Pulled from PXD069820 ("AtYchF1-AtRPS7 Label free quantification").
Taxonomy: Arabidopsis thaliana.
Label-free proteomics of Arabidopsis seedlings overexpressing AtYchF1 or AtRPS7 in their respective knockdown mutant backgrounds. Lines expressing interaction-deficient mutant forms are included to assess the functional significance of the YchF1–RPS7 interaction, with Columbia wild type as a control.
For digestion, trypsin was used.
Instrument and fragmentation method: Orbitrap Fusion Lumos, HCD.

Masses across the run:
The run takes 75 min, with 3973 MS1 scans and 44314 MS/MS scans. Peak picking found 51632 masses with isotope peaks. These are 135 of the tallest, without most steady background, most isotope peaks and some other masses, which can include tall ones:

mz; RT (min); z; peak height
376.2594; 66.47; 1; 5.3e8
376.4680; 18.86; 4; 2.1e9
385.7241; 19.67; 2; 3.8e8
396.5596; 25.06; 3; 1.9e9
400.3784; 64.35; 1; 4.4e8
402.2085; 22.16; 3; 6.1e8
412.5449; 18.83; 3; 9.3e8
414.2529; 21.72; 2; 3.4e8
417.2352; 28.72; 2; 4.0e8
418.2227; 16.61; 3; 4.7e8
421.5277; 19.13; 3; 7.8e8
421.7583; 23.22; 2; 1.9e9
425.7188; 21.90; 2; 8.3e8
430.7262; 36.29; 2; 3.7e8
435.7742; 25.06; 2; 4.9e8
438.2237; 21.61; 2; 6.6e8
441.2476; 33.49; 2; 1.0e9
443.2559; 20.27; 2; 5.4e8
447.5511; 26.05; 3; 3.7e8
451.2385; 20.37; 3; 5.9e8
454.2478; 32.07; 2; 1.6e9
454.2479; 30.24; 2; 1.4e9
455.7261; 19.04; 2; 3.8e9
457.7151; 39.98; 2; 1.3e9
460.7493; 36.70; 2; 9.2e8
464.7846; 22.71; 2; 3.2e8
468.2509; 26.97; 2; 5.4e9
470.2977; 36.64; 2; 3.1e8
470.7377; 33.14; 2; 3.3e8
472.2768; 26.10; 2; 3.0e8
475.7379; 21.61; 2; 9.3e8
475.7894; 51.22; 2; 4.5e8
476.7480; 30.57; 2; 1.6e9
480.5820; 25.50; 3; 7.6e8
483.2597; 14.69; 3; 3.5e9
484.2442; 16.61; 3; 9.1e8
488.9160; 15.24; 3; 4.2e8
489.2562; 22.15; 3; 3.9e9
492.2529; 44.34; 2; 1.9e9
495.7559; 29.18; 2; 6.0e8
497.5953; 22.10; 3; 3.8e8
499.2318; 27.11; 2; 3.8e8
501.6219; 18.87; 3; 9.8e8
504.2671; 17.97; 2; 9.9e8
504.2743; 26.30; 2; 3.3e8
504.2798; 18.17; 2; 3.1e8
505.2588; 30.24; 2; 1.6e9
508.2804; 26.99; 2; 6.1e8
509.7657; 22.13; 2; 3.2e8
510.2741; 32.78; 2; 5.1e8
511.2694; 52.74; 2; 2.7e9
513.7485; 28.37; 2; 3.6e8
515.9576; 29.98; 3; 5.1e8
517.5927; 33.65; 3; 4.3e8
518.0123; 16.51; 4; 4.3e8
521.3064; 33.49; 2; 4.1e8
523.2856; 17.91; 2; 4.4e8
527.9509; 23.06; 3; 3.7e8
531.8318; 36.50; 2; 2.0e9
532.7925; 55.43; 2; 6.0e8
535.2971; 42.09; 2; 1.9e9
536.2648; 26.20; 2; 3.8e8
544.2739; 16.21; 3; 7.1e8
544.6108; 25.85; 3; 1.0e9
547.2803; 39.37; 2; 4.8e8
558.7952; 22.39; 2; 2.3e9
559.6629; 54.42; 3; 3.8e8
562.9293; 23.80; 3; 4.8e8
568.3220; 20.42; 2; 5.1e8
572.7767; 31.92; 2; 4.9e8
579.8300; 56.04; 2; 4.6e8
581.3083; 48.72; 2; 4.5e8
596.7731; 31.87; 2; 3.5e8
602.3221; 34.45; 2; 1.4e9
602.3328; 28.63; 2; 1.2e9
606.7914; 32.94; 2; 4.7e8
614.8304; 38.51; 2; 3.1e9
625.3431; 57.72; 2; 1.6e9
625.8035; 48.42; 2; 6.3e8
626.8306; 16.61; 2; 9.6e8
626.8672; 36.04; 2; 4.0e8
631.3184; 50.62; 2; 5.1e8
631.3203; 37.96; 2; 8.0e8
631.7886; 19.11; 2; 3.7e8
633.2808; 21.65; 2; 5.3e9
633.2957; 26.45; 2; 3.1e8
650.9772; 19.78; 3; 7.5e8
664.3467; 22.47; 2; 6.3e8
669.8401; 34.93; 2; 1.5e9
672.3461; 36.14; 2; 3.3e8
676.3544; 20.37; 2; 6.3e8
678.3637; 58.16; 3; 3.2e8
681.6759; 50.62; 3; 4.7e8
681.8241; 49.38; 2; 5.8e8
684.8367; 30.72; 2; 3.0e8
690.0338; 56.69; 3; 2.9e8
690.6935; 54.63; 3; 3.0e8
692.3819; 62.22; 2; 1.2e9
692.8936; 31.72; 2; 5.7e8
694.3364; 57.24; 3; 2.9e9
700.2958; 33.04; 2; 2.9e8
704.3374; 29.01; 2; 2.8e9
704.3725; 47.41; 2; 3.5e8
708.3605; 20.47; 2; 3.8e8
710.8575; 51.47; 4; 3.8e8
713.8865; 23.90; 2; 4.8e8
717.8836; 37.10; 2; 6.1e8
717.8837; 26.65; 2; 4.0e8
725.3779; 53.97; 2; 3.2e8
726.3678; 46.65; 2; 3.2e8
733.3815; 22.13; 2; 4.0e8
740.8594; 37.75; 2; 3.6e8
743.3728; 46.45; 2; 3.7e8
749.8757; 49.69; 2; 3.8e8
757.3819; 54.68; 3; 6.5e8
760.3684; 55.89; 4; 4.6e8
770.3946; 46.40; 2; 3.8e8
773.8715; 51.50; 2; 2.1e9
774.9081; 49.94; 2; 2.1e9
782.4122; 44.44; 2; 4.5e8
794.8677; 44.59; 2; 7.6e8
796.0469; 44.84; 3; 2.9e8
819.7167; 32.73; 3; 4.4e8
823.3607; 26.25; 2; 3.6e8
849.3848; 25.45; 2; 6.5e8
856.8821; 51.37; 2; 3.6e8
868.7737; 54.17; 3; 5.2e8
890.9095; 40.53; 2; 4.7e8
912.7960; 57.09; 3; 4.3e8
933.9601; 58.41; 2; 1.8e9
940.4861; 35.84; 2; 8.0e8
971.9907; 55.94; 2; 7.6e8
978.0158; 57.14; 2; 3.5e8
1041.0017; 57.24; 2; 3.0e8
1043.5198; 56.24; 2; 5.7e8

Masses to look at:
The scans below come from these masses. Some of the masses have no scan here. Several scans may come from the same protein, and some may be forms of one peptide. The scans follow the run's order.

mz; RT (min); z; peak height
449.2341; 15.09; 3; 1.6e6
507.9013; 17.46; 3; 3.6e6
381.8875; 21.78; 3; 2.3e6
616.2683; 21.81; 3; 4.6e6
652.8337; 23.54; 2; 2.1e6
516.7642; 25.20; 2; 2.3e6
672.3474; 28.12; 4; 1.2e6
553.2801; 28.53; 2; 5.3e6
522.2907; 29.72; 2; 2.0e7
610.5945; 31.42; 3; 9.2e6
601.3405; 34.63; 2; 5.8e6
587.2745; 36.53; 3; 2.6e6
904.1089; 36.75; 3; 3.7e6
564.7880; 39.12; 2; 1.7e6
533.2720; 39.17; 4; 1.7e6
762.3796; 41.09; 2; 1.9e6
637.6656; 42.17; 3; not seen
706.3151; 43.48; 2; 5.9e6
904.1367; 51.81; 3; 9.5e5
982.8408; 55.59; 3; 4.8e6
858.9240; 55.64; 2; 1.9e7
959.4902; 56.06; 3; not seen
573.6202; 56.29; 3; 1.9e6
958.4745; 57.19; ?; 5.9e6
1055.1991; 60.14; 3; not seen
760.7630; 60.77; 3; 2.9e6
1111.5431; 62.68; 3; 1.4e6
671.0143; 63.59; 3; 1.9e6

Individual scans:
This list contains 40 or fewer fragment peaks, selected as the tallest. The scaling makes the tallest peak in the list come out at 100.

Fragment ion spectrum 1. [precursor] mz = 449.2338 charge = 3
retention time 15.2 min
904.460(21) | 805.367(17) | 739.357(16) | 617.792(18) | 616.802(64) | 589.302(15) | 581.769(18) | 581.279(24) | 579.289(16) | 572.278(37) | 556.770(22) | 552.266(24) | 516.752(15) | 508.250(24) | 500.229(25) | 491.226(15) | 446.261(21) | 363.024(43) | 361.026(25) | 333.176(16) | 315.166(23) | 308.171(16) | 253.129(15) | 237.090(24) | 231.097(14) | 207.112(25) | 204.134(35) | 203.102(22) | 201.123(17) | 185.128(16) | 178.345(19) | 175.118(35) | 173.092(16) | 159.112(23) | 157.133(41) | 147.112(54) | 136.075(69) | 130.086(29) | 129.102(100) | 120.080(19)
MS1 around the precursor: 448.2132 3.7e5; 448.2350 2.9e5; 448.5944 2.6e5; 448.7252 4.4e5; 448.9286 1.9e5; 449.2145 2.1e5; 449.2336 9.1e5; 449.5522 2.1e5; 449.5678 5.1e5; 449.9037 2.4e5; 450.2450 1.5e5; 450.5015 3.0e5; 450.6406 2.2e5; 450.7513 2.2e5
Peptide: LAEQEEKELEK
Reliability: high, 90%
Peak assignments:
* 129.102 = y1-H2O
* 130.086 = y1-NH3
* 147.112 = y1
* 157.133 = a2
* 185.128 = b2
* 508.250 = y8-NH3 2+
* 572.278 = y9-H2O 2+
* 581.279 = y9 2+
* 616.802 = y10 2+
* 904.460 = y7

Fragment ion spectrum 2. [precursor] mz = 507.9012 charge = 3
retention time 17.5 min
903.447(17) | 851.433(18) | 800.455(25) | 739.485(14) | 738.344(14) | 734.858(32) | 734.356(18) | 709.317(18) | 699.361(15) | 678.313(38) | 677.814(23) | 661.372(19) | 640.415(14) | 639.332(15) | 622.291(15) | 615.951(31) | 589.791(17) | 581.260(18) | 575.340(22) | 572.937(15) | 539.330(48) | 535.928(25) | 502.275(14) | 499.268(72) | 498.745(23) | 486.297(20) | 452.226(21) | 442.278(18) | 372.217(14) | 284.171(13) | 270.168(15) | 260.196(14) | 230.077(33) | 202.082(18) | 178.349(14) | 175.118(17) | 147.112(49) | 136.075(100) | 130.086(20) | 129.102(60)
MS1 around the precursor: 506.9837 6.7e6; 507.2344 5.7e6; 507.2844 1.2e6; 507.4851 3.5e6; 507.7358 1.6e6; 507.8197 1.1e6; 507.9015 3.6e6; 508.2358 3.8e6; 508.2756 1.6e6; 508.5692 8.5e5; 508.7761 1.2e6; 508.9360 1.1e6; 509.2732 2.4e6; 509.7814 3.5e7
Peptide: NDNFQYTHFAHK
Reliability: very high, 99%
Peak assignments:
* 129.102 = y1-H2O
* 130.086 = y1-NH3
* 136.075 = Y immonium
* 147.112 = y1
* 202.082 = a2
* 230.077 = b2
* 284.171 = y2
* 452.226 = y7 2+
* 502.275 = y4
* 589.791 = y9 2+
* 639.332 = y5
* 903.447 = y7

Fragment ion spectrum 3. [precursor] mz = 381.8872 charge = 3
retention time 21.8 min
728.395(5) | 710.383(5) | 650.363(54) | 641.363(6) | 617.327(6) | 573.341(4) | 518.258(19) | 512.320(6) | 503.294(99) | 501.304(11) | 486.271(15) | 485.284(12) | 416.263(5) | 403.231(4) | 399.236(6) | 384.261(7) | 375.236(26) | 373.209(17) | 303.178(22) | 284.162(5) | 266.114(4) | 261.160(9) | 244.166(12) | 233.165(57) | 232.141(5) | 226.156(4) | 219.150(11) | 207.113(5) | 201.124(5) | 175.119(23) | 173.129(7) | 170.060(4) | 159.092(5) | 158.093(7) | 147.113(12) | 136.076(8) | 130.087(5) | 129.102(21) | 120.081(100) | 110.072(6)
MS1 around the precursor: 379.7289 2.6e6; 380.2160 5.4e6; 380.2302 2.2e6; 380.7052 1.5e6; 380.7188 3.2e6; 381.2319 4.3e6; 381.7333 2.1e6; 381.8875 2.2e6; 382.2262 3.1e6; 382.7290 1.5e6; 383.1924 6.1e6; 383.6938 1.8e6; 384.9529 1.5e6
Peptide: LRELESLAGR
Reliability: very high, 99%
Peak assignments:
* 158.093 = y1-NH3
* 175.119 = y1
* 232.141 = y2
* 303.178 = y3
* 399.236 = b3
* 416.263 = y4
* 485.284 = y5-H2O
* 486.271 = y5-NH3
* 503.294 = y5
* 512.320 = b4
* 641.363 = b5
* 710.383 = b6-H2O
* 728.395 = b6

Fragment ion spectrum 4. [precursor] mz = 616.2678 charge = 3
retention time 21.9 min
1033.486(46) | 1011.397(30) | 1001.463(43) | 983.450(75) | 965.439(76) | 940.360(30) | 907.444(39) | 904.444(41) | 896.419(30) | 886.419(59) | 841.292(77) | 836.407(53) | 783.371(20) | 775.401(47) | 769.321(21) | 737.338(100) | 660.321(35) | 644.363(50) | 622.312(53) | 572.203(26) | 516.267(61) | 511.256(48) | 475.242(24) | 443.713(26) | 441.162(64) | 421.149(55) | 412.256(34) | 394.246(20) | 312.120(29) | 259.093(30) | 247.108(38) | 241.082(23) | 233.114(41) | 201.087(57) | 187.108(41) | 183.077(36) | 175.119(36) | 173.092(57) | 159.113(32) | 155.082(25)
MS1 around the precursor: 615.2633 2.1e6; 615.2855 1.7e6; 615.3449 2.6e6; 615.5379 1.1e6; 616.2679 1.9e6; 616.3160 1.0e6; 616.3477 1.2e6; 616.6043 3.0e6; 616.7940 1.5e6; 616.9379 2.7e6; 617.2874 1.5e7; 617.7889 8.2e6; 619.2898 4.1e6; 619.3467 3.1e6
Peptide: C(cam)ENHNADVAVDFYHR
Reliability: very high, 99%
Peak assignments:
* 175.119 = y1
* 421.149 = b7 2+
* 475.242 = y3
* 622.312 = y4
* 737.338 = y5
* 836.407 = y6
* 841.292 = b7
* 907.444 = y7
* 940.360 = b8
* 1011.397 = b9

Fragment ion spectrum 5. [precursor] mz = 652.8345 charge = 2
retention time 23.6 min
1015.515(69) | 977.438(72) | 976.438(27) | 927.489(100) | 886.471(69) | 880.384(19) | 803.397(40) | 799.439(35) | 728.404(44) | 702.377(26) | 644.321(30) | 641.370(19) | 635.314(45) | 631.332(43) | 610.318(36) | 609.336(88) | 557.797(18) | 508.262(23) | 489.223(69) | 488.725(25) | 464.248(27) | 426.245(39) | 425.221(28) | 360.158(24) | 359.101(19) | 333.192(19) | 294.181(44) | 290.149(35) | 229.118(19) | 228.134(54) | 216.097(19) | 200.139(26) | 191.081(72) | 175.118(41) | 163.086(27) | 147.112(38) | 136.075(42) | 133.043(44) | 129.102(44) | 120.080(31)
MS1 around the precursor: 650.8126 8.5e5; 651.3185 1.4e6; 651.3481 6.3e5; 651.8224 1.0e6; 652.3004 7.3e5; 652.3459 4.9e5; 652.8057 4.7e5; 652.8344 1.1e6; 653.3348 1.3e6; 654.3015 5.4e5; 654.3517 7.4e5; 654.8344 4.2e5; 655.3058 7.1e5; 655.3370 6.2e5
Peptide: (carb)-FVESASSKPGPR
Reliability: high, 85%
Peak assignments:
* 120.080 = F immonium
* 163.086 = a1
* 175.118 = y1
* 191.081 = b1
* 290.149 = b2
* 426.245 = y4
* 508.262 = y10 2+
* 557.797 = y11 2+
* 641.370 = y6
* 644.321 = parent-NH3 2+
* 728.404 = y7
* 799.439 = y8
* 886.471 = y9
* 1015.515 = y10

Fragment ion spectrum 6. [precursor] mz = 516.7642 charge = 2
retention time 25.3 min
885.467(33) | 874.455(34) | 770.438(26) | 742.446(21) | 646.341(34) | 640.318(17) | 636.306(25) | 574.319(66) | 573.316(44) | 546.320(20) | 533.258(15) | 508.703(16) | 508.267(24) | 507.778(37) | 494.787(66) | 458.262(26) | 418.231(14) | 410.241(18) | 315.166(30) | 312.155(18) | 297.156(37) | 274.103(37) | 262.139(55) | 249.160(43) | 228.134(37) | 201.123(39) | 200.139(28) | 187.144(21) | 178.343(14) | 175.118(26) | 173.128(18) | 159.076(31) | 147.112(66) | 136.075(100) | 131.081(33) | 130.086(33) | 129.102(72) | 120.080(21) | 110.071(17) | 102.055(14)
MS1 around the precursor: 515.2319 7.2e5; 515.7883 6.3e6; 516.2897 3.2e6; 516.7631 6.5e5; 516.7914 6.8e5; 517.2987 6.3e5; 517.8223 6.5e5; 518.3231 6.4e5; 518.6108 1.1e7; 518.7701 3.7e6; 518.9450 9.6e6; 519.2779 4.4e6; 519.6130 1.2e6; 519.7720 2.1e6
Peptide: unassigned

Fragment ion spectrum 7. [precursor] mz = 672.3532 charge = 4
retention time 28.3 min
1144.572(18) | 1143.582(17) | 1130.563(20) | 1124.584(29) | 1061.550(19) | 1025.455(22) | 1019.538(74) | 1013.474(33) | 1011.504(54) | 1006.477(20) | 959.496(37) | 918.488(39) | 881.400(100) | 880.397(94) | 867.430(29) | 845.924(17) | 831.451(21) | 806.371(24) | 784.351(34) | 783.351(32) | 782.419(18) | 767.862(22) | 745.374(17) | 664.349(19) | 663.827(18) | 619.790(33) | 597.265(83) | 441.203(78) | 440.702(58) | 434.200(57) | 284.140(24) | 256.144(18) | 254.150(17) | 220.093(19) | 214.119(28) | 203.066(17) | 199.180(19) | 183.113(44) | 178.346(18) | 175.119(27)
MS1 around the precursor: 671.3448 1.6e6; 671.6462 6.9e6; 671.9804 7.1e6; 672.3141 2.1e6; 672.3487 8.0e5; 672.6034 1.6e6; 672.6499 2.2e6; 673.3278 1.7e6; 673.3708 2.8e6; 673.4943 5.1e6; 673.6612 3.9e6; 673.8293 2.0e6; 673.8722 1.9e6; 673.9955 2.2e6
Peptide: (pyro)-QVIRPGNGPKPAPGQTVTVHC(cam)TGFGK
Reliability: low, 60%
Peak assignments:
* 183.113 = a2
* 782.419 = b16-H2O 2+
* 806.371 = y7
* 1006.477 = y9

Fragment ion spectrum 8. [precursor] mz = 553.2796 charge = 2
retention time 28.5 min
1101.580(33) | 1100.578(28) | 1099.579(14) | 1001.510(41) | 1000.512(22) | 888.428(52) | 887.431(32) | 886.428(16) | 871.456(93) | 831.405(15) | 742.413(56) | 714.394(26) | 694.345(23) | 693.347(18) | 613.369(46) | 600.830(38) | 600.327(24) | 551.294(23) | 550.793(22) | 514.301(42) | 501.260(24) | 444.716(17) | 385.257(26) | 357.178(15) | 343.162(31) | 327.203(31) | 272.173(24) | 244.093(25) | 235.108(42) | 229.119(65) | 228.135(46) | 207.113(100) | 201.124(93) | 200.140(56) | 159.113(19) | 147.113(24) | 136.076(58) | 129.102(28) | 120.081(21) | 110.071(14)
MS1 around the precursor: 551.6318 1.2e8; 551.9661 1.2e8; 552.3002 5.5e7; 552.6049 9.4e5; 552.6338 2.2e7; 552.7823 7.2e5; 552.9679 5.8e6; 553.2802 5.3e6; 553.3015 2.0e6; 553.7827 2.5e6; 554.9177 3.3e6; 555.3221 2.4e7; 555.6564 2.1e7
Peptide: AYEEVELPR
Reliability: very high, 99%
Peak assignments:
* 136.076 = Y immonium
* 207.113 = a2
* 235.108 = b2
* 272.173 = y2
* 385.257 = y3
* 514.301 = y4
* 613.369 = y5
* 742.413 = y6
* 871.456 = y7

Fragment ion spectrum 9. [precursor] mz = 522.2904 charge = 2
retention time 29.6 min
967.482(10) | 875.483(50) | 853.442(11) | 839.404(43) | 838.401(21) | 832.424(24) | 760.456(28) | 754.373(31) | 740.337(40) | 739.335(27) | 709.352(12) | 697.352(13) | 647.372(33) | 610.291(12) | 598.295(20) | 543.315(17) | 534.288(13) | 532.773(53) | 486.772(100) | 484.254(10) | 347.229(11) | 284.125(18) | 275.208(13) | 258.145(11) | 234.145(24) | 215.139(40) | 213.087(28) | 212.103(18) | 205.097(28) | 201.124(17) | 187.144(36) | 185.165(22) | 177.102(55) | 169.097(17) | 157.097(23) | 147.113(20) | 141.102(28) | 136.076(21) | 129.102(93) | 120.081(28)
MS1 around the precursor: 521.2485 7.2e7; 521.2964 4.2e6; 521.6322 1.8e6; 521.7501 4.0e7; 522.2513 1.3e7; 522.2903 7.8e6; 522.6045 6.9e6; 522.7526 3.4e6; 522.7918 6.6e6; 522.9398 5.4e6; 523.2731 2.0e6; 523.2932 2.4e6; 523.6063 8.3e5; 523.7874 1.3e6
Peptide: APDLSNVISK
Reliability: very high, 99%
Peak assignments:
* 129.102 = y1-H2O
* 141.102 = a2
* 147.113 = y1
* 169.097 = b2
* 234.145 = y2
* 284.125 = b3
* 347.229 = y3
* 486.772 = y9 2+
* 543.315 = y5-NH3
* 647.372 = y6
* 697.352 = b7
* 760.456 = y7
* 875.483 = y8
Looks chimeric with: GVTLMPNVGYGSDKK, charge 3, m/z 522.60; its peaks: b2 157.097, b3 258.145, y2 275.208, y5 534.288, y7 754.373, y8 853.442, y9 967.482

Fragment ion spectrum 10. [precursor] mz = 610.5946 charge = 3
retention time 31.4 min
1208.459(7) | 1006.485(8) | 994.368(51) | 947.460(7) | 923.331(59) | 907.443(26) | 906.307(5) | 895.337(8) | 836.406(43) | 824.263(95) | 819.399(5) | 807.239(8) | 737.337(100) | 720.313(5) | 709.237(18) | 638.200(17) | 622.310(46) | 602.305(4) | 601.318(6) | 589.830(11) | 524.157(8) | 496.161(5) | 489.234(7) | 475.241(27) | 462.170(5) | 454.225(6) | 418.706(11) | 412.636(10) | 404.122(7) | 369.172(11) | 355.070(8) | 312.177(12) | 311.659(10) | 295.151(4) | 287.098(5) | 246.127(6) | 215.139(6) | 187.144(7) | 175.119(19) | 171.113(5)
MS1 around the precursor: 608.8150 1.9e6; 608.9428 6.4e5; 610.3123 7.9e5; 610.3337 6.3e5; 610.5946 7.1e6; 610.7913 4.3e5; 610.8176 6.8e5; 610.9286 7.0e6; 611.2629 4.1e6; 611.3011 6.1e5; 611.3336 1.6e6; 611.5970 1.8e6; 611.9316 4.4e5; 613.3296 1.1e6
Against scan 4, the neutral mass is about 17.02 Da lighter. The peaks in common include scan 4's y1, y3, y4, y5, y6 and y7. Moved by the same mass, divided by the ion's charge: scan 4's b7 to 824.263, b7 2+ to 412.636, b8 to 923.331, b9 to 994.368.
Peptide: C(pyrocam)ENHNADVAVDFYHR
Reliability: moderate, 70%
Peak assignments:
* 171.113 = internal VA
* 175.119 = y1
* 295.151 = y2-NH3
* 311.659 = y4 2+
* 312.177 = y2
* 369.172 = y5 2+
* 404.122 = b7-NH3 2+
* 412.636 = b7 2+
* 418.706 = y6 2+
* 454.225 = y7 2+
* 462.170 = b8 2+
* 475.241 = y3
* 496.161 = a4
* 524.157 = b4
* 622.310 = y4
* 638.200 = b5
* 709.237 = b6
* 720.313 = y5-NH3
* 737.337 = y5
* 807.239 = b7-NH3
* 824.263 = b7
* 836.406 = y6
* 895.337 = a8
* 906.307 = b8-NH3
* 907.443 = y7
* 923.331 = b8
* 994.368 = b9
* 1208.459 = b11

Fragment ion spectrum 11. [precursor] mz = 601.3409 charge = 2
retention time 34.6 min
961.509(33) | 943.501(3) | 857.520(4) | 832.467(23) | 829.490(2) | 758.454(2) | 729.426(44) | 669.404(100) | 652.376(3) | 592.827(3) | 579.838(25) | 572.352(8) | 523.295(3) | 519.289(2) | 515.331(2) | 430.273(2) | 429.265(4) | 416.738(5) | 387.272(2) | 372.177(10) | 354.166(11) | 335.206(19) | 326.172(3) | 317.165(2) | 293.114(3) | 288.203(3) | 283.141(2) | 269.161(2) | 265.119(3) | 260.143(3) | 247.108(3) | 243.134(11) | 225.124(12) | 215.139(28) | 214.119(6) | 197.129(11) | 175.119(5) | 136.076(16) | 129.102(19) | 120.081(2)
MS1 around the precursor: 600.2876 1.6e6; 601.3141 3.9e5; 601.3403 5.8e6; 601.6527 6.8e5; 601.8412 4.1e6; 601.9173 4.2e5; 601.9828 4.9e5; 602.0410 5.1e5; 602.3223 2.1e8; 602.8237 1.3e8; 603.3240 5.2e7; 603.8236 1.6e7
Peptide: (carb)-LGMKPITGVSR
Reliability: high, 85%
Peak assignments:
* 129.102 = a1
* 175.119 = y1
* 214.119 = b2
* 317.165 = a3
* 429.265 = y8 2+
* 519.289 = y5
* 523.295 = y10 2+
* 592.827 = parent-NH3 2+
* 729.426 = y7
* 857.520 = y8

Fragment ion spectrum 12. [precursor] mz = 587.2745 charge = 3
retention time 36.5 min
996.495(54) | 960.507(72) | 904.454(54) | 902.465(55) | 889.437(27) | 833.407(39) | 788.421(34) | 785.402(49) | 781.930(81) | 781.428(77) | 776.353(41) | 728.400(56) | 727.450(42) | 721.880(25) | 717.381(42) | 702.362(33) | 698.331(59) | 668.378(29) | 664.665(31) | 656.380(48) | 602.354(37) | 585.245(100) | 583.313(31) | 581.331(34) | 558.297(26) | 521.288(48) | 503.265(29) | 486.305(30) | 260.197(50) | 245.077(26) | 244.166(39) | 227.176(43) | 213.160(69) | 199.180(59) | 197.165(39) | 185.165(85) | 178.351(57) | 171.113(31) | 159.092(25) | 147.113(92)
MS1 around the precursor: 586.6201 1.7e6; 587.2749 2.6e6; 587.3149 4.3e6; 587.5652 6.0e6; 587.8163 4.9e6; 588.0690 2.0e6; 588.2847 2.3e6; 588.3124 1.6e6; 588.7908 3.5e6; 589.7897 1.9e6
Peptide: HAFDNLC(cam)NADLNDLK
Reliability: very high, 99%
Peak assignments:
* 147.113 = y1
* 260.197 = y2
* 585.245 = b5
* 602.354 = y5
* 698.331 = b6
* 717.381 = y6
* 776.353 = y13 2+
* 788.421 = y7
* 902.465 = y8

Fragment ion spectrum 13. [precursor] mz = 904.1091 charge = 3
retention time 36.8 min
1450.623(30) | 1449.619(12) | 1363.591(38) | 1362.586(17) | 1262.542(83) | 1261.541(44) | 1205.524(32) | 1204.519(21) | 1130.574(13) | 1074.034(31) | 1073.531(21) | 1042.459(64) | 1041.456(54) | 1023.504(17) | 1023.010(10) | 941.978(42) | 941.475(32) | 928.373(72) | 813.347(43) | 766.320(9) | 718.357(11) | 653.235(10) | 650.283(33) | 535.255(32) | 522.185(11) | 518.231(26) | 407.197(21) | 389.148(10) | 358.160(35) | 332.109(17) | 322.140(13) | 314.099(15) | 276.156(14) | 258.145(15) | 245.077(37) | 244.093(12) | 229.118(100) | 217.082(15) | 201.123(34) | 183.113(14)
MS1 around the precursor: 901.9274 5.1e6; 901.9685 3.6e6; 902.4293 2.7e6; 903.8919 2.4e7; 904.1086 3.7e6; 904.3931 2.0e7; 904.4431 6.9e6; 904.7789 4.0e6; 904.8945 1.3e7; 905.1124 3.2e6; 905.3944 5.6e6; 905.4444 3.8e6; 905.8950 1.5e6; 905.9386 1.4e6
Peptide: GGSSYITYPVLRPQQAC(cam)NPC(cam)SGAVK
Reliability: low, 60%
Peak assignments:
* 718.357 = y7
* 941.475 = y17 2+
* 941.978 = y17 2+ iso1
* 1023.010 = y18 2+
* 1023.504 = y18 2+ iso1
* 1073.531 = y19 2+
* 1074.034 = y19 2+ iso1
Looks chimeric with: LDESTGYIDYDQMEK, charge 2, m/z 903.89; its peaks: b2 229.118, y2 276.156, b3 358.160, y3 407.197, y4 535.255, y5 650.283, y6 813.347, y7 928.373, y8 1041.456, y9 1204.519, y10 1261.541, y11 1362.586, y12 1449.619

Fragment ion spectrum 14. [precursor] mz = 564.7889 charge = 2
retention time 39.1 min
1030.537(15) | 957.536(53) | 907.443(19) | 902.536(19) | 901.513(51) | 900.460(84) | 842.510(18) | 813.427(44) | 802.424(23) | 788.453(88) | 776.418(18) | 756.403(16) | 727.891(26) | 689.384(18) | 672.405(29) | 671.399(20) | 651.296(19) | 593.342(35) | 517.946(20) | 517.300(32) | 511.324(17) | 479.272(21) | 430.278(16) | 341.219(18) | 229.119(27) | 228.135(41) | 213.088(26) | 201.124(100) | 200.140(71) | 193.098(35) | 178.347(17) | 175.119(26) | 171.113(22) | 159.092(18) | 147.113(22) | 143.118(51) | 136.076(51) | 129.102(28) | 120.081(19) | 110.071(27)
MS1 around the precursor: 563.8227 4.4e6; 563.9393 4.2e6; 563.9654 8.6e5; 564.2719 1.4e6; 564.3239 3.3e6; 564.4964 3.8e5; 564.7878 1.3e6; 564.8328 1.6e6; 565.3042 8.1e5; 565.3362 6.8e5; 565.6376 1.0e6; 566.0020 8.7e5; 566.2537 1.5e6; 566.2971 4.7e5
Peptide: DLSGYYLAAR
Reliability: very high, 99%
Peak assignments:
* 136.076 = Y immonium
* 175.119 = y1
* 201.124 = a2
* 229.119 = b2
* 430.278 = y4
* 593.342 = y5
* 756.403 = y6
* 813.427 = y7
* 900.460 = y8

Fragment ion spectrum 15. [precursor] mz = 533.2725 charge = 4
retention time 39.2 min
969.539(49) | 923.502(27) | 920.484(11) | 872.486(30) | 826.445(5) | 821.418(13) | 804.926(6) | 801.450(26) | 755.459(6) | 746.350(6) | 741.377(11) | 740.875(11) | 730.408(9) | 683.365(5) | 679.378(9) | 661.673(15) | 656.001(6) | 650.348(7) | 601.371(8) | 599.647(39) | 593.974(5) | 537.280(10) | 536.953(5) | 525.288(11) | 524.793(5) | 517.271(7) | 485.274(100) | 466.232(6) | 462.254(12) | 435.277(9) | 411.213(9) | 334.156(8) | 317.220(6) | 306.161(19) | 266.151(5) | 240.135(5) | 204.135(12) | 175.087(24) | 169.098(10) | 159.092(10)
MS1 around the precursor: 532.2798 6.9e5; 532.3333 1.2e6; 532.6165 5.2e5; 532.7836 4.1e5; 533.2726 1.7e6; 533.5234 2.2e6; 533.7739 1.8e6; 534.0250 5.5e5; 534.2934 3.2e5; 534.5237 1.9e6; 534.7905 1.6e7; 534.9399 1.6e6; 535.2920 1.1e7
Peptide: FWSTKDEGQKPFSFQIGK
Reliability: very high, 99%
Peak assignments:
* 159.092 = W immonium
* 204.135 = y2
* 306.161 = a2
* 317.220 = y3
* 334.156 = b2
* 462.254 = y8 2+
* 536.953 = y14 3+
* 599.647 = y16 3+
* 661.673 = y17 3+
* 679.378 = y6
* 683.365 = y12 2+
* 740.875 = y13 2+
* 741.377 = y13 2+ iso1
* 804.926 = y14 2+
* 826.445 = y7
* 923.502 = y8

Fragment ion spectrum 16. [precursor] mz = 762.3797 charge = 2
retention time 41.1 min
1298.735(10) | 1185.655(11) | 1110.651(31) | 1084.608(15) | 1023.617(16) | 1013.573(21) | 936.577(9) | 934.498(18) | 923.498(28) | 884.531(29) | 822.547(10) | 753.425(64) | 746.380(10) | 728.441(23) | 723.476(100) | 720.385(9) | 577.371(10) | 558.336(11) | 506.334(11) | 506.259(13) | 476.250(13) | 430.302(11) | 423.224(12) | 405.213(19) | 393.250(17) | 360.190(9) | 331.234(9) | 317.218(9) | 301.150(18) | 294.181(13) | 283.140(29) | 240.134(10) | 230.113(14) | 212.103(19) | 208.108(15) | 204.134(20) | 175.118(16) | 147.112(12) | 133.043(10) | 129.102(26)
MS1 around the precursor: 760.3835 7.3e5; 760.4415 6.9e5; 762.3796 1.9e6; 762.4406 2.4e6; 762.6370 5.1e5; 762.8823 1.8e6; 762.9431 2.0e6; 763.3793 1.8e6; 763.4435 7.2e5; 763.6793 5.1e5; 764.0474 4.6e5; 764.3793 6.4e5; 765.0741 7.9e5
Peptide: (carb)-DEGQKPFSFQIGK
Reliability: very low, 30%
Peak assignments:
* 129.102 = y1-H2O
* 147.112 = y1
* 204.134 = y2
* 317.218 = y3
* 405.213 = y7-NH3 2+
* 923.498 = y8

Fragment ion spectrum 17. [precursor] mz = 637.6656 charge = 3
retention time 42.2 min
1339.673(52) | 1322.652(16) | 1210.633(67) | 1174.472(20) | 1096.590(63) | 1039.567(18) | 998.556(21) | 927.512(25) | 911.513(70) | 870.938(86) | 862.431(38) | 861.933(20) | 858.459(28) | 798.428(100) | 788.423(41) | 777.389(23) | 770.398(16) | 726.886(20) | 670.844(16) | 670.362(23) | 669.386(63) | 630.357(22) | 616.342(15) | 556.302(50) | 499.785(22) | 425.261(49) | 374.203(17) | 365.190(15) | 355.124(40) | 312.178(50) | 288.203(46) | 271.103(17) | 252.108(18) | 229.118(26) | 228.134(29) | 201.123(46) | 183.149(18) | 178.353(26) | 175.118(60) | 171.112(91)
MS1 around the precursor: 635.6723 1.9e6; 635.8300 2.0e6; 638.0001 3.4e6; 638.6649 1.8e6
Peptide: AVGGSSLENGQIELMLHR
Reliability: very high, 99%
Peak assignments:
* 171.112 = b2
* 175.118 = y1
* 201.123 = internal SL
* 228.134 = b3
* 312.178 = y2
* 425.261 = y3
* 556.302 = y4
* 669.386 = y5
* 726.886 = y12 2+
* 770.398 = y13 2+
* 798.428 = y6
* 861.933 = y16-H2O 2+
* 862.431 = y16-NH3 2+
* 870.938 = y16 2+
* 911.513 = y7
* 1039.567 = y8
* 1096.590 = y9
* 1210.633 = y10
* 1322.652 = y11-NH3
* 1339.673 = y11

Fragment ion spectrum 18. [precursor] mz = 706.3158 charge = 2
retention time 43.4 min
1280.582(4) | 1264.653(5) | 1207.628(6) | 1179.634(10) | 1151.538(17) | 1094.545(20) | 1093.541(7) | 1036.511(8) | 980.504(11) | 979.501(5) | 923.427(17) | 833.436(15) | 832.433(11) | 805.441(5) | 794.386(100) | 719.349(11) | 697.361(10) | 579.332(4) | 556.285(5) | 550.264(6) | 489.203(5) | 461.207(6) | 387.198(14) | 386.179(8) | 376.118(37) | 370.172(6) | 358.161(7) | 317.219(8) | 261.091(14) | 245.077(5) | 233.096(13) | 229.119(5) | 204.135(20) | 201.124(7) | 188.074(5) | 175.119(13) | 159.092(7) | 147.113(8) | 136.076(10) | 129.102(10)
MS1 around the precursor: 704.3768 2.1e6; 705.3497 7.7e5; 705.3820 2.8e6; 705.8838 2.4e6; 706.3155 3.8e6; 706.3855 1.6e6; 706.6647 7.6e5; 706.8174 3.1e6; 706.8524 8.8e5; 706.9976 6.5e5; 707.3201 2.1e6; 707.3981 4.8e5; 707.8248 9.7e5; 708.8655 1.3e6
Peptide: MEDLEPFYPDR
Reliability: very high, 99%
Peak assignments:
* 136.076 = Y immonium
* 175.119 = y1
* 201.124 = internal DL-CO
* 229.119 = internal DL
* 233.096 = a2
* 245.077 = internal ED
* 261.091 = b2
* 358.161 = internal EDL
* 370.172 = y3-NH3
* 376.118 = b3
* 387.198 = y3
* 461.207 = a4
* 489.203 = b4
* 550.264 = y4
* 794.386 = y6
* 923.427 = y7
* 1036.511 = y8
* 1151.538 = y9
* 1280.582 = y10

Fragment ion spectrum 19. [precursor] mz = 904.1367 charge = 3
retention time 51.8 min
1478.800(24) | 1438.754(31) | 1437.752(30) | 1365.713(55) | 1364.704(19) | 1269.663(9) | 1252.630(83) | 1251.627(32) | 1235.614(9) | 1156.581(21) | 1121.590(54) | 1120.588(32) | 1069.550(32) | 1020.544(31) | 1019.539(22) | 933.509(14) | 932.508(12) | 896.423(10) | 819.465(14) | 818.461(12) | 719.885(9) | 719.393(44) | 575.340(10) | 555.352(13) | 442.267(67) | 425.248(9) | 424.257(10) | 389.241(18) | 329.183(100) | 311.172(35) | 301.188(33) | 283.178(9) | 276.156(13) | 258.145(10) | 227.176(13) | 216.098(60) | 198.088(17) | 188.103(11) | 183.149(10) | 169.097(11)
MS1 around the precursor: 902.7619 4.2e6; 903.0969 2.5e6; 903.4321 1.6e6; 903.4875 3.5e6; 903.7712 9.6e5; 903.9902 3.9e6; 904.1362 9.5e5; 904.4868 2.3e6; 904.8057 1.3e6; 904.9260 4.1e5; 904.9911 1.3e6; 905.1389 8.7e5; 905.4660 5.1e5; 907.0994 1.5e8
Peptide: SSTGPISQTVLAMPALSPTMSHGNVVK
Reliability: low, 60%
Peak assignments:
* 311.172 = internal ISQ-H2O
* 329.183 = internal ISQ
* 442.267 = y4-NH3
* 1069.550 = y10
* 1156.581 = y11
* 1252.630 = y12-NH3
* 1269.663 = y12
* 1437.752 = y14
* 1438.754 = y14 iso1

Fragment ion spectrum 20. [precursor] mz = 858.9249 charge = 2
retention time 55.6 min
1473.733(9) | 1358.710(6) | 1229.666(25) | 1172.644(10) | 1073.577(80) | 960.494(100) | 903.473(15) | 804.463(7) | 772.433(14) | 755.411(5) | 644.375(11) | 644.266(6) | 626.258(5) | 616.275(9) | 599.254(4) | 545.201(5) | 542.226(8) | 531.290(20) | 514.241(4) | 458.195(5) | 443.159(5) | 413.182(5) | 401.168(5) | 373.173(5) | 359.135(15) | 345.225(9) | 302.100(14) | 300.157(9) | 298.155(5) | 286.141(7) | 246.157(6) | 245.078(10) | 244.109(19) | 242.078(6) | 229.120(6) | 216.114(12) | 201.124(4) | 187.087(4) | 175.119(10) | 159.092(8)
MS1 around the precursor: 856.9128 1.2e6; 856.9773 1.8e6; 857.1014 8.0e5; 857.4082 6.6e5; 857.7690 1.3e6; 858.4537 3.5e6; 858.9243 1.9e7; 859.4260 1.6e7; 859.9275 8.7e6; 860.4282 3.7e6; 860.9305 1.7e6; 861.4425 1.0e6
Peptide: GWDEGVIGMQIGEVAR
Reliability: very high, 99%
Peak assignments:
* 159.092 = W immonium
* 175.119 = y1
* 201.124 = internal EV-CO
* 216.114 = a2
* 229.120 = internal EV
* 244.109 = b2
* 245.078 = internal DE
* 246.157 = y2
* 286.141 = internal EGV
* 300.157 = internal IGE
* 302.100 = internal DEG
* 345.225 = y3
* 359.135 = b3
* 401.168 = internal DEGV
* 531.290 = y5
* 545.201 = b5
* 616.275 = a6
* 626.258 = b6-H2O
* 644.266 = b6
* 644.375 = y6
* 755.411 = y7-NH3
* 772.433 = y7
* 903.473 = y8
* 960.494 = y9
* 1073.577 = y10
* 1172.644 = y11
* 1229.666 = y12
* 1358.710 = y13
* 1473.733 = y14

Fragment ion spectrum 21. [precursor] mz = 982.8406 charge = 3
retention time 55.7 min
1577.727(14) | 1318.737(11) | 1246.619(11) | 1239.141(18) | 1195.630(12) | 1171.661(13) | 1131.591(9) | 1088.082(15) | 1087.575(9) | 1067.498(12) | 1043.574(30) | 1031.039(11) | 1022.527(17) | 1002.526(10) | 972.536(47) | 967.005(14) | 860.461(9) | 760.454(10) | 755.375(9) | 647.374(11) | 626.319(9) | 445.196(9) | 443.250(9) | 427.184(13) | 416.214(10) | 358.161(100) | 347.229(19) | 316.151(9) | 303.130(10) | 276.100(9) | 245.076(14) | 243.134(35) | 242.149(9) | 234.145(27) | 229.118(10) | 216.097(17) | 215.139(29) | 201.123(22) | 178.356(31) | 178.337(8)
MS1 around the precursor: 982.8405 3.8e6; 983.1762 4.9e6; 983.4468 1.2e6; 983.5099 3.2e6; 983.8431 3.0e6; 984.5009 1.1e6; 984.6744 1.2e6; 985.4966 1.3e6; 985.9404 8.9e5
Compared with scan 9, this peptide measures about 1902.93 Da heavier. The peaks in common include scan 9's y2, y3, y6 and y7.
Peptide: IEDLSSQIQSQAAEQFKAPDLSNVISK
Reliability: very high, 98%
Peak assignments:
* 201.123 = internal LS
* 215.139 = a2
* 216.097 = internal SQ
* 229.118 = internal DL
* 234.145 = y2
* 242.149 = internal QI
* 243.134 = b2
* 245.076 = internal ED
* 303.130 = internal SSQ
* 316.151 = internal DLS
* 347.229 = y3
* 358.161 = b3
* 416.214 = internal LSSQ
* 445.196 = internal EDLS
* 626.319 = internal PDLSNV
* 647.374 = y6
* 760.454 = y7
* 967.005 = y18 2+
* 972.536 = y9
* 1022.527 = y19-NH3 2+
* 1031.039 = y19 2+
* 1043.574 = y10
* 1087.575 = y20 2+
* 1088.082 = y20 2+ iso1
* 1171.661 = y11
* 1318.737 = y12

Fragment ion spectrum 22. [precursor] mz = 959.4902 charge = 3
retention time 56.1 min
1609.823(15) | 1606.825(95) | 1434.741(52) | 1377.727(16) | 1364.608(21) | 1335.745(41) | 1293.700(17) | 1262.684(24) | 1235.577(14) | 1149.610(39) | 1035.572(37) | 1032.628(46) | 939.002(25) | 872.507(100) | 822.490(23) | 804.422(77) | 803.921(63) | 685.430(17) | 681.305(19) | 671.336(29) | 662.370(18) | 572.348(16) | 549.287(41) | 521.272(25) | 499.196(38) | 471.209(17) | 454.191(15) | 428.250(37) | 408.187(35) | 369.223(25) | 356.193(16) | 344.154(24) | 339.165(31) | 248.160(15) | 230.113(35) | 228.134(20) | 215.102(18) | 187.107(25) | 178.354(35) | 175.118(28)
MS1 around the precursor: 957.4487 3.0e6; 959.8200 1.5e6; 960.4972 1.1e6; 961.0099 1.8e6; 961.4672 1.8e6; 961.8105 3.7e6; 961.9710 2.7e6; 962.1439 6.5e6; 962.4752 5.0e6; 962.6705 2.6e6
Peptide: DVTQNLIEGSNVPSEC(cam)TPIHLNLVAR
Reliability: high, 90%
Peak assignments:
* 175.118 = y1
* 187.107 = a2
* 215.102 = b2
* 344.154 = internal TQN
* 356.193 = internal QNL
* 572.348 = y5
* 671.336 = b6
* 685.430 = y6
* 803.921 = y14 2+
* 804.422 = y14 2+ iso1
* 822.490 = y7
* 1032.628 = y9
* 1293.700 = y11
* 1606.825 = y14

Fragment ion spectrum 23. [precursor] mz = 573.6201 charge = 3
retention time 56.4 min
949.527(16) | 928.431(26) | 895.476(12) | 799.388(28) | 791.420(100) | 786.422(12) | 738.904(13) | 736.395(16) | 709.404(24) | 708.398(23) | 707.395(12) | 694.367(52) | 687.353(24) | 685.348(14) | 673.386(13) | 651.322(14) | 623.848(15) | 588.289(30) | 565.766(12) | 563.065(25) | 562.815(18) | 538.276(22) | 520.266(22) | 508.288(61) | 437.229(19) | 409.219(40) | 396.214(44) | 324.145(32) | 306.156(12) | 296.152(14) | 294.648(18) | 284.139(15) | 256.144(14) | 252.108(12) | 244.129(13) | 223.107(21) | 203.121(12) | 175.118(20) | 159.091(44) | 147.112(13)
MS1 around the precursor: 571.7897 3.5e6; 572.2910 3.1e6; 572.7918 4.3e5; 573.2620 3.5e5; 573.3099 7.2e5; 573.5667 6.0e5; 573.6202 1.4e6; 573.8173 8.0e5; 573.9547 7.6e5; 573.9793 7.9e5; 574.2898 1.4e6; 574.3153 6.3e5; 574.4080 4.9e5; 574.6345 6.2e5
Peptide: HWITFNEPWVFSR
Reliability: very high, 99%
Peak assignments:
* 159.091 = W immonium
* 175.118 = y1
* 256.144 = internal PW-CO
* 284.139 = internal PW
* 296.152 = a2
* 324.145 = b2
* 396.214 = y6 2+
* 409.219 = y3
* 437.229 = b3
* 508.288 = y4
* 520.266 = b4-H2O
* 538.276 = b4
* 685.348 = b5
* 694.367 = y5
* 791.420 = y6
* 799.388 = b6
* 928.431 = b7

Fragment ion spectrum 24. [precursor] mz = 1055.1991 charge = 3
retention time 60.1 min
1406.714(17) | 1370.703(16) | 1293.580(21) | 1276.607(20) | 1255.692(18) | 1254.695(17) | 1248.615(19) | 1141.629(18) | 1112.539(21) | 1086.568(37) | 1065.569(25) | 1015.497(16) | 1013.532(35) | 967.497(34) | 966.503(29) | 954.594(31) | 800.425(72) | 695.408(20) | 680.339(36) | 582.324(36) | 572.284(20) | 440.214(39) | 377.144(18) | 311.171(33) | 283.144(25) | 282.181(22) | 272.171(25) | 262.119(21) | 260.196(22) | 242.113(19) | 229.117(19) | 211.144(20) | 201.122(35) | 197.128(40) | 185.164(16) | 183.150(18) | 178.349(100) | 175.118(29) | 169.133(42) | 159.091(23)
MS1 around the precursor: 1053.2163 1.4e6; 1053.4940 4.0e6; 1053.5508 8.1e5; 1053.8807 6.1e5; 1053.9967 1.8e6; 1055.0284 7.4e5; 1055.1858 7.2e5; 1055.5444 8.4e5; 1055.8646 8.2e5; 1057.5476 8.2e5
Peptide: DIPVNEPIAIMVEEEDDIKNVPATIEGGR
Reliability: high, 90%
Peak assignments:
* 175.118 = y1
* 201.122 = a2
* 229.117 = b2
* 282.181 = internal PIA
* 311.171 = internal PVN
* 440.214 = internal PVNE
* 800.425 = y8
* 1013.532 = y10
* 1141.629 = y11
* 1248.615 = y23 2+
* 1254.695 = y12
* 1255.692 = y12 iso1

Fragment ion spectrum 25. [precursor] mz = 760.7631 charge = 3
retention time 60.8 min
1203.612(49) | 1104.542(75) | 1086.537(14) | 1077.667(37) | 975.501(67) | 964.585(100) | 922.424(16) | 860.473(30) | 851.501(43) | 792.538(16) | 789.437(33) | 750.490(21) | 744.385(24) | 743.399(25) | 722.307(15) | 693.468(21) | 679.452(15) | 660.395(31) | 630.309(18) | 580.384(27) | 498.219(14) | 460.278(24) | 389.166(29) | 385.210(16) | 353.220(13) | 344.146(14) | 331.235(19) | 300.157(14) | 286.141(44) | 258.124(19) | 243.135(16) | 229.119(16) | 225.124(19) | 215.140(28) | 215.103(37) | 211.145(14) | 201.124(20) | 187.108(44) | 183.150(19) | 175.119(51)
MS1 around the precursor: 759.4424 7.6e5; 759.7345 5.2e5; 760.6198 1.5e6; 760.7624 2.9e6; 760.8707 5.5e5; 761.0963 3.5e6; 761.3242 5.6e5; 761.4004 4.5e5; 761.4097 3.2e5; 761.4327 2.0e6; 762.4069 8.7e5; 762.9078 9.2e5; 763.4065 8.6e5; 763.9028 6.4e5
Peptide: DVAVGKPIALIVEDAESIEAIK
Reliability: very high, 99%
Peak assignments:
* 183.150 = internal PI-CO
* 187.108 = a2
* 201.124 = internal SI
* 211.145 = internal PI
* 215.103 = b2
* 215.140 = internal IE-CO
* 225.124 = internal IE-H2O
* 229.119 = internal VE
* 243.135 = internal IE
* 286.141 = b3
* 331.235 = y3
* 344.146 = internal VED
* 385.210 = b4
* 460.278 = y4
* 660.395 = y6
* 789.437 = y7
* 851.501 = b9
* 860.473 = y8
* 964.585 = b10
* 975.501 = y9
* 1077.667 = b11
* 1086.537 = y10-H2O
* 1104.542 = y10
* 1203.612 = y11

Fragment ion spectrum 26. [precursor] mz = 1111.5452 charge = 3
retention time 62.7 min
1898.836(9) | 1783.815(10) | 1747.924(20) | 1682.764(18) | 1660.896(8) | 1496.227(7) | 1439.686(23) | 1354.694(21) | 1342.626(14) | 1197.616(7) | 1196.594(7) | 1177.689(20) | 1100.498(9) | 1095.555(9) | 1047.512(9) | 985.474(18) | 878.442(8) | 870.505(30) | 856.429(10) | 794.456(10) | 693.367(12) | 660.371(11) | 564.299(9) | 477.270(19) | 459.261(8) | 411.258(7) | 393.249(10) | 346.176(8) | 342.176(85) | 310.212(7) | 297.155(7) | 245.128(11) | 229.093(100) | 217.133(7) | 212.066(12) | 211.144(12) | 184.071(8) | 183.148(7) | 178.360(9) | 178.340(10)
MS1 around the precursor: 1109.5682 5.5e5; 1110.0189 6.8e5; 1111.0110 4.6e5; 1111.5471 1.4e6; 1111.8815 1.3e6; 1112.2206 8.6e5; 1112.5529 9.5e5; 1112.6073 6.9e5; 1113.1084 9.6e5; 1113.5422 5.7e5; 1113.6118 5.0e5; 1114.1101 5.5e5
Peptide: NNIIPLVTVFHWDTPQDLEDEYGGFLSGR
Reliability: high, 90%
Peak assignments:
* 183.148 = internal IP-CO
* 211.144 = internal IP
* 212.066 = b2-NH3
* 229.093 = b2
* 310.212 = internal PLV
* 342.176 = b3
* 411.258 = internal PLVT
* 693.367 = y7
* 856.429 = y8
* 985.474 = y9
* 1100.498 = y10
* 1342.626 = y12
* 1439.686 = y25 2+
* 1496.227 = y26 2+
* 1682.764 = y15
* 1747.924 = b15
* 1783.815 = y16
* 1898.836 = y17

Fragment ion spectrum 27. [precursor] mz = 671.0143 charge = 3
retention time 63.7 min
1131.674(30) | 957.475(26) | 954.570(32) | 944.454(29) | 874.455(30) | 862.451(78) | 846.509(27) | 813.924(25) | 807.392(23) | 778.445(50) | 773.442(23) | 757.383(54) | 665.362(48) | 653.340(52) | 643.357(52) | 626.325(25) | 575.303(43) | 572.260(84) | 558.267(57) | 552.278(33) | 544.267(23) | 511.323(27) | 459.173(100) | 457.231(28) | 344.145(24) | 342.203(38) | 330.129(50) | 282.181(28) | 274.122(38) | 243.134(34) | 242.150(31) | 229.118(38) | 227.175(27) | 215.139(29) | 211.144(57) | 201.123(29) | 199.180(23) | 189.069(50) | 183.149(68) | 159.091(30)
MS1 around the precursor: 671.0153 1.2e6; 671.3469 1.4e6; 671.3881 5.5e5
Peptide: MGVPLLEDVLHSMEEAIK
Reliability: high, 90%
Peak assignments:
* 189.069 = b2
* 575.303 = y15 3+
* 757.383 = y13 2+
* 807.392 = y7
* 813.924 = y14 2+
* 862.451 = y15 2+
* 944.454 = y8

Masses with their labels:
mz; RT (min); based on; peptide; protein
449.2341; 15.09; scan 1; LAEQEEKELEK; Coiled-coil domain-containing protein (A0A178WLE6)
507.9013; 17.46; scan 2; NDNFQYTHFAHK; ORP3C
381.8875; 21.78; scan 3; LRELESLAGR; Multiple inositol polyphosphate phosphatase 1 (A0A7G2DS08)
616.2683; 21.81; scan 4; C(cam)ENHNADVAVDFYHR; BGLU18
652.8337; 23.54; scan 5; (carb)-FVESASSKPGPR; FFC
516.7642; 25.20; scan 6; unknown; -
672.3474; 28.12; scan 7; (pyro)-QVIRPGNGPKPAPGQTVTVHC(cam)TGFGK (uncertain); FKBP12, if the peptide is right
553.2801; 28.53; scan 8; AYEEVELPR; Coiled-coil domain-containing protein (A0A178WLE6)
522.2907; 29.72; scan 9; APDLSNVISK; At3g12390
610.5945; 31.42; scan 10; C(pyrocam)ENHNADVAVDFYHR (uncertain); BGLU18, if the peptide is right
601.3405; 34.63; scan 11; (carb)-LGMKPITGVSR; At3g12390 (or a close relative)
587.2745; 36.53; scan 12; HAFDNLC(cam)NADLNDLK; Multiple inositol polyphosphate phosphatase 1 (A0A7G2DS08)
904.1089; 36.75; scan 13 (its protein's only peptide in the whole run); GGSSYITYPVLRPQQAC(cam)NPC(cam)SGAVK (uncertain); Transmembrane protein (A0A654G6D2), if the peptide is right (rests on one peptide)
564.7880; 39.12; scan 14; DLSGYYLAAR; alpha-mannosidase (A0A7G2EPI2)
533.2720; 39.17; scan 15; FWSTKDEGQKPFSFQIGK; FKBP12
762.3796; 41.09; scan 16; (carb)-DEGQKPFSFQIGK (only a guess); FKBP12, if the peptide is right
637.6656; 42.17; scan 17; AVGGSSLENGQIELMLHR; alpha-mannosidase (A0A7G2EPI2)
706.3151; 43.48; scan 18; MEDLEPFYPDR; FFC
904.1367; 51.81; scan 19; SSTGPISQTVLAMPALSPTMSHGNVVK (uncertain); LTA3, if the peptide is right
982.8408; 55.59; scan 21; IEDLSSQIQSQAAEQFKAPDLSNVISK; At3g12390
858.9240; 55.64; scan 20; GWDEGVIGMQIGEVAR; FKBP12
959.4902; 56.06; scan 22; DVTQNLIEGSNVPSEC(cam)TPIHLNLVAR; Multiple inositol polyphosphate phosphatase 1 (A0A7G2DS08)
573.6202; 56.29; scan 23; HWITFNEPWVFSR; BGLU18 (or a close relative)
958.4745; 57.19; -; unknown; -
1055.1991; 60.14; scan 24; DIPVNEPIAIMVEEEDDIKNVPATIEGGR; LTA3
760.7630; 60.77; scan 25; DVAVGKPIALIVEDAESIEAIK; LTA3
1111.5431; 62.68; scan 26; NNIIPLVTVFHWDTPQDLEDEYGGFLSGR; BGLU18
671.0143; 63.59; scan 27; MGVPLLEDVLHSMEEAIK; Multiple inositol polyphosphate phosphatase 1 (A0A7G2DS08)

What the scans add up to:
- Scans 1 and 8: 2 peptides of Coiled-coil domain-containing protein (AXX17_At1g16980, A0A178WLE6). These scans cover residues 72-82 and 187-195 of its 234 residues.
- Scans 3, 12, 22 and 27: 4 peptides of Multiple inositol polyphosphate phosphatase 1 (AT9943_LOCUS815, A0A7G2DS08). These scans cover residues 40-65, 76-85, 306-323 and 449-463 of its 487 residues.
- Scans 4, 23 and 26: 3 peptides of Beta-D-glucopyranosyl abscisate beta-glucosidase (BGLU18, Q9SE50). These scans cover residues 84-98, 151-179 and 201-213 of its 528 residues. 1 of the peptides could also come from a close relative. Scan 10 may belong here too.
- Scans 5 and 18: 2 peptides of Signal recognition particle subunit SRP54, chloroplastic (FFC, P37107). These scans cover residues 354-364 and 547-558 of its 564 residues.
- Scans 9, 11 and 21: 3 peptides of Nascent polypeptide-associated complex subunit alpha-like protein 1 (At3g12390, Q9LHG9). These scans cover residues 73-83 and 118-144 of its 203 residues. 1 of the peptides could also come from a close relative.
- Scans 14 and 17: 2 peptides of alpha-mannosidase (AT9943_LOCUS12136, A0A7G2EPI2). These scans cover residues 698-707 and 1113-1130 of its 1357 residues.
- Scans 15 and 20: 2 peptides of Peptidyl-prolyl cis-trans isomerase FKBP12 (FKBP12, Q8LGG0). These scans cover residues 39-56 and 62-77 of its 112 residues. Scans 7 and 16 may belong here too.
- Scans 24 and 25: 2 peptides of Dihydrolipoyllysine-residue acetyltransferase component 1 of pyruvate dehydrogenase complex, mitochondrial (LTA3, Q0WQF7). These scans cover residues 150-178 and 277-298 of its 637 residues. Scan 19 may belong here too.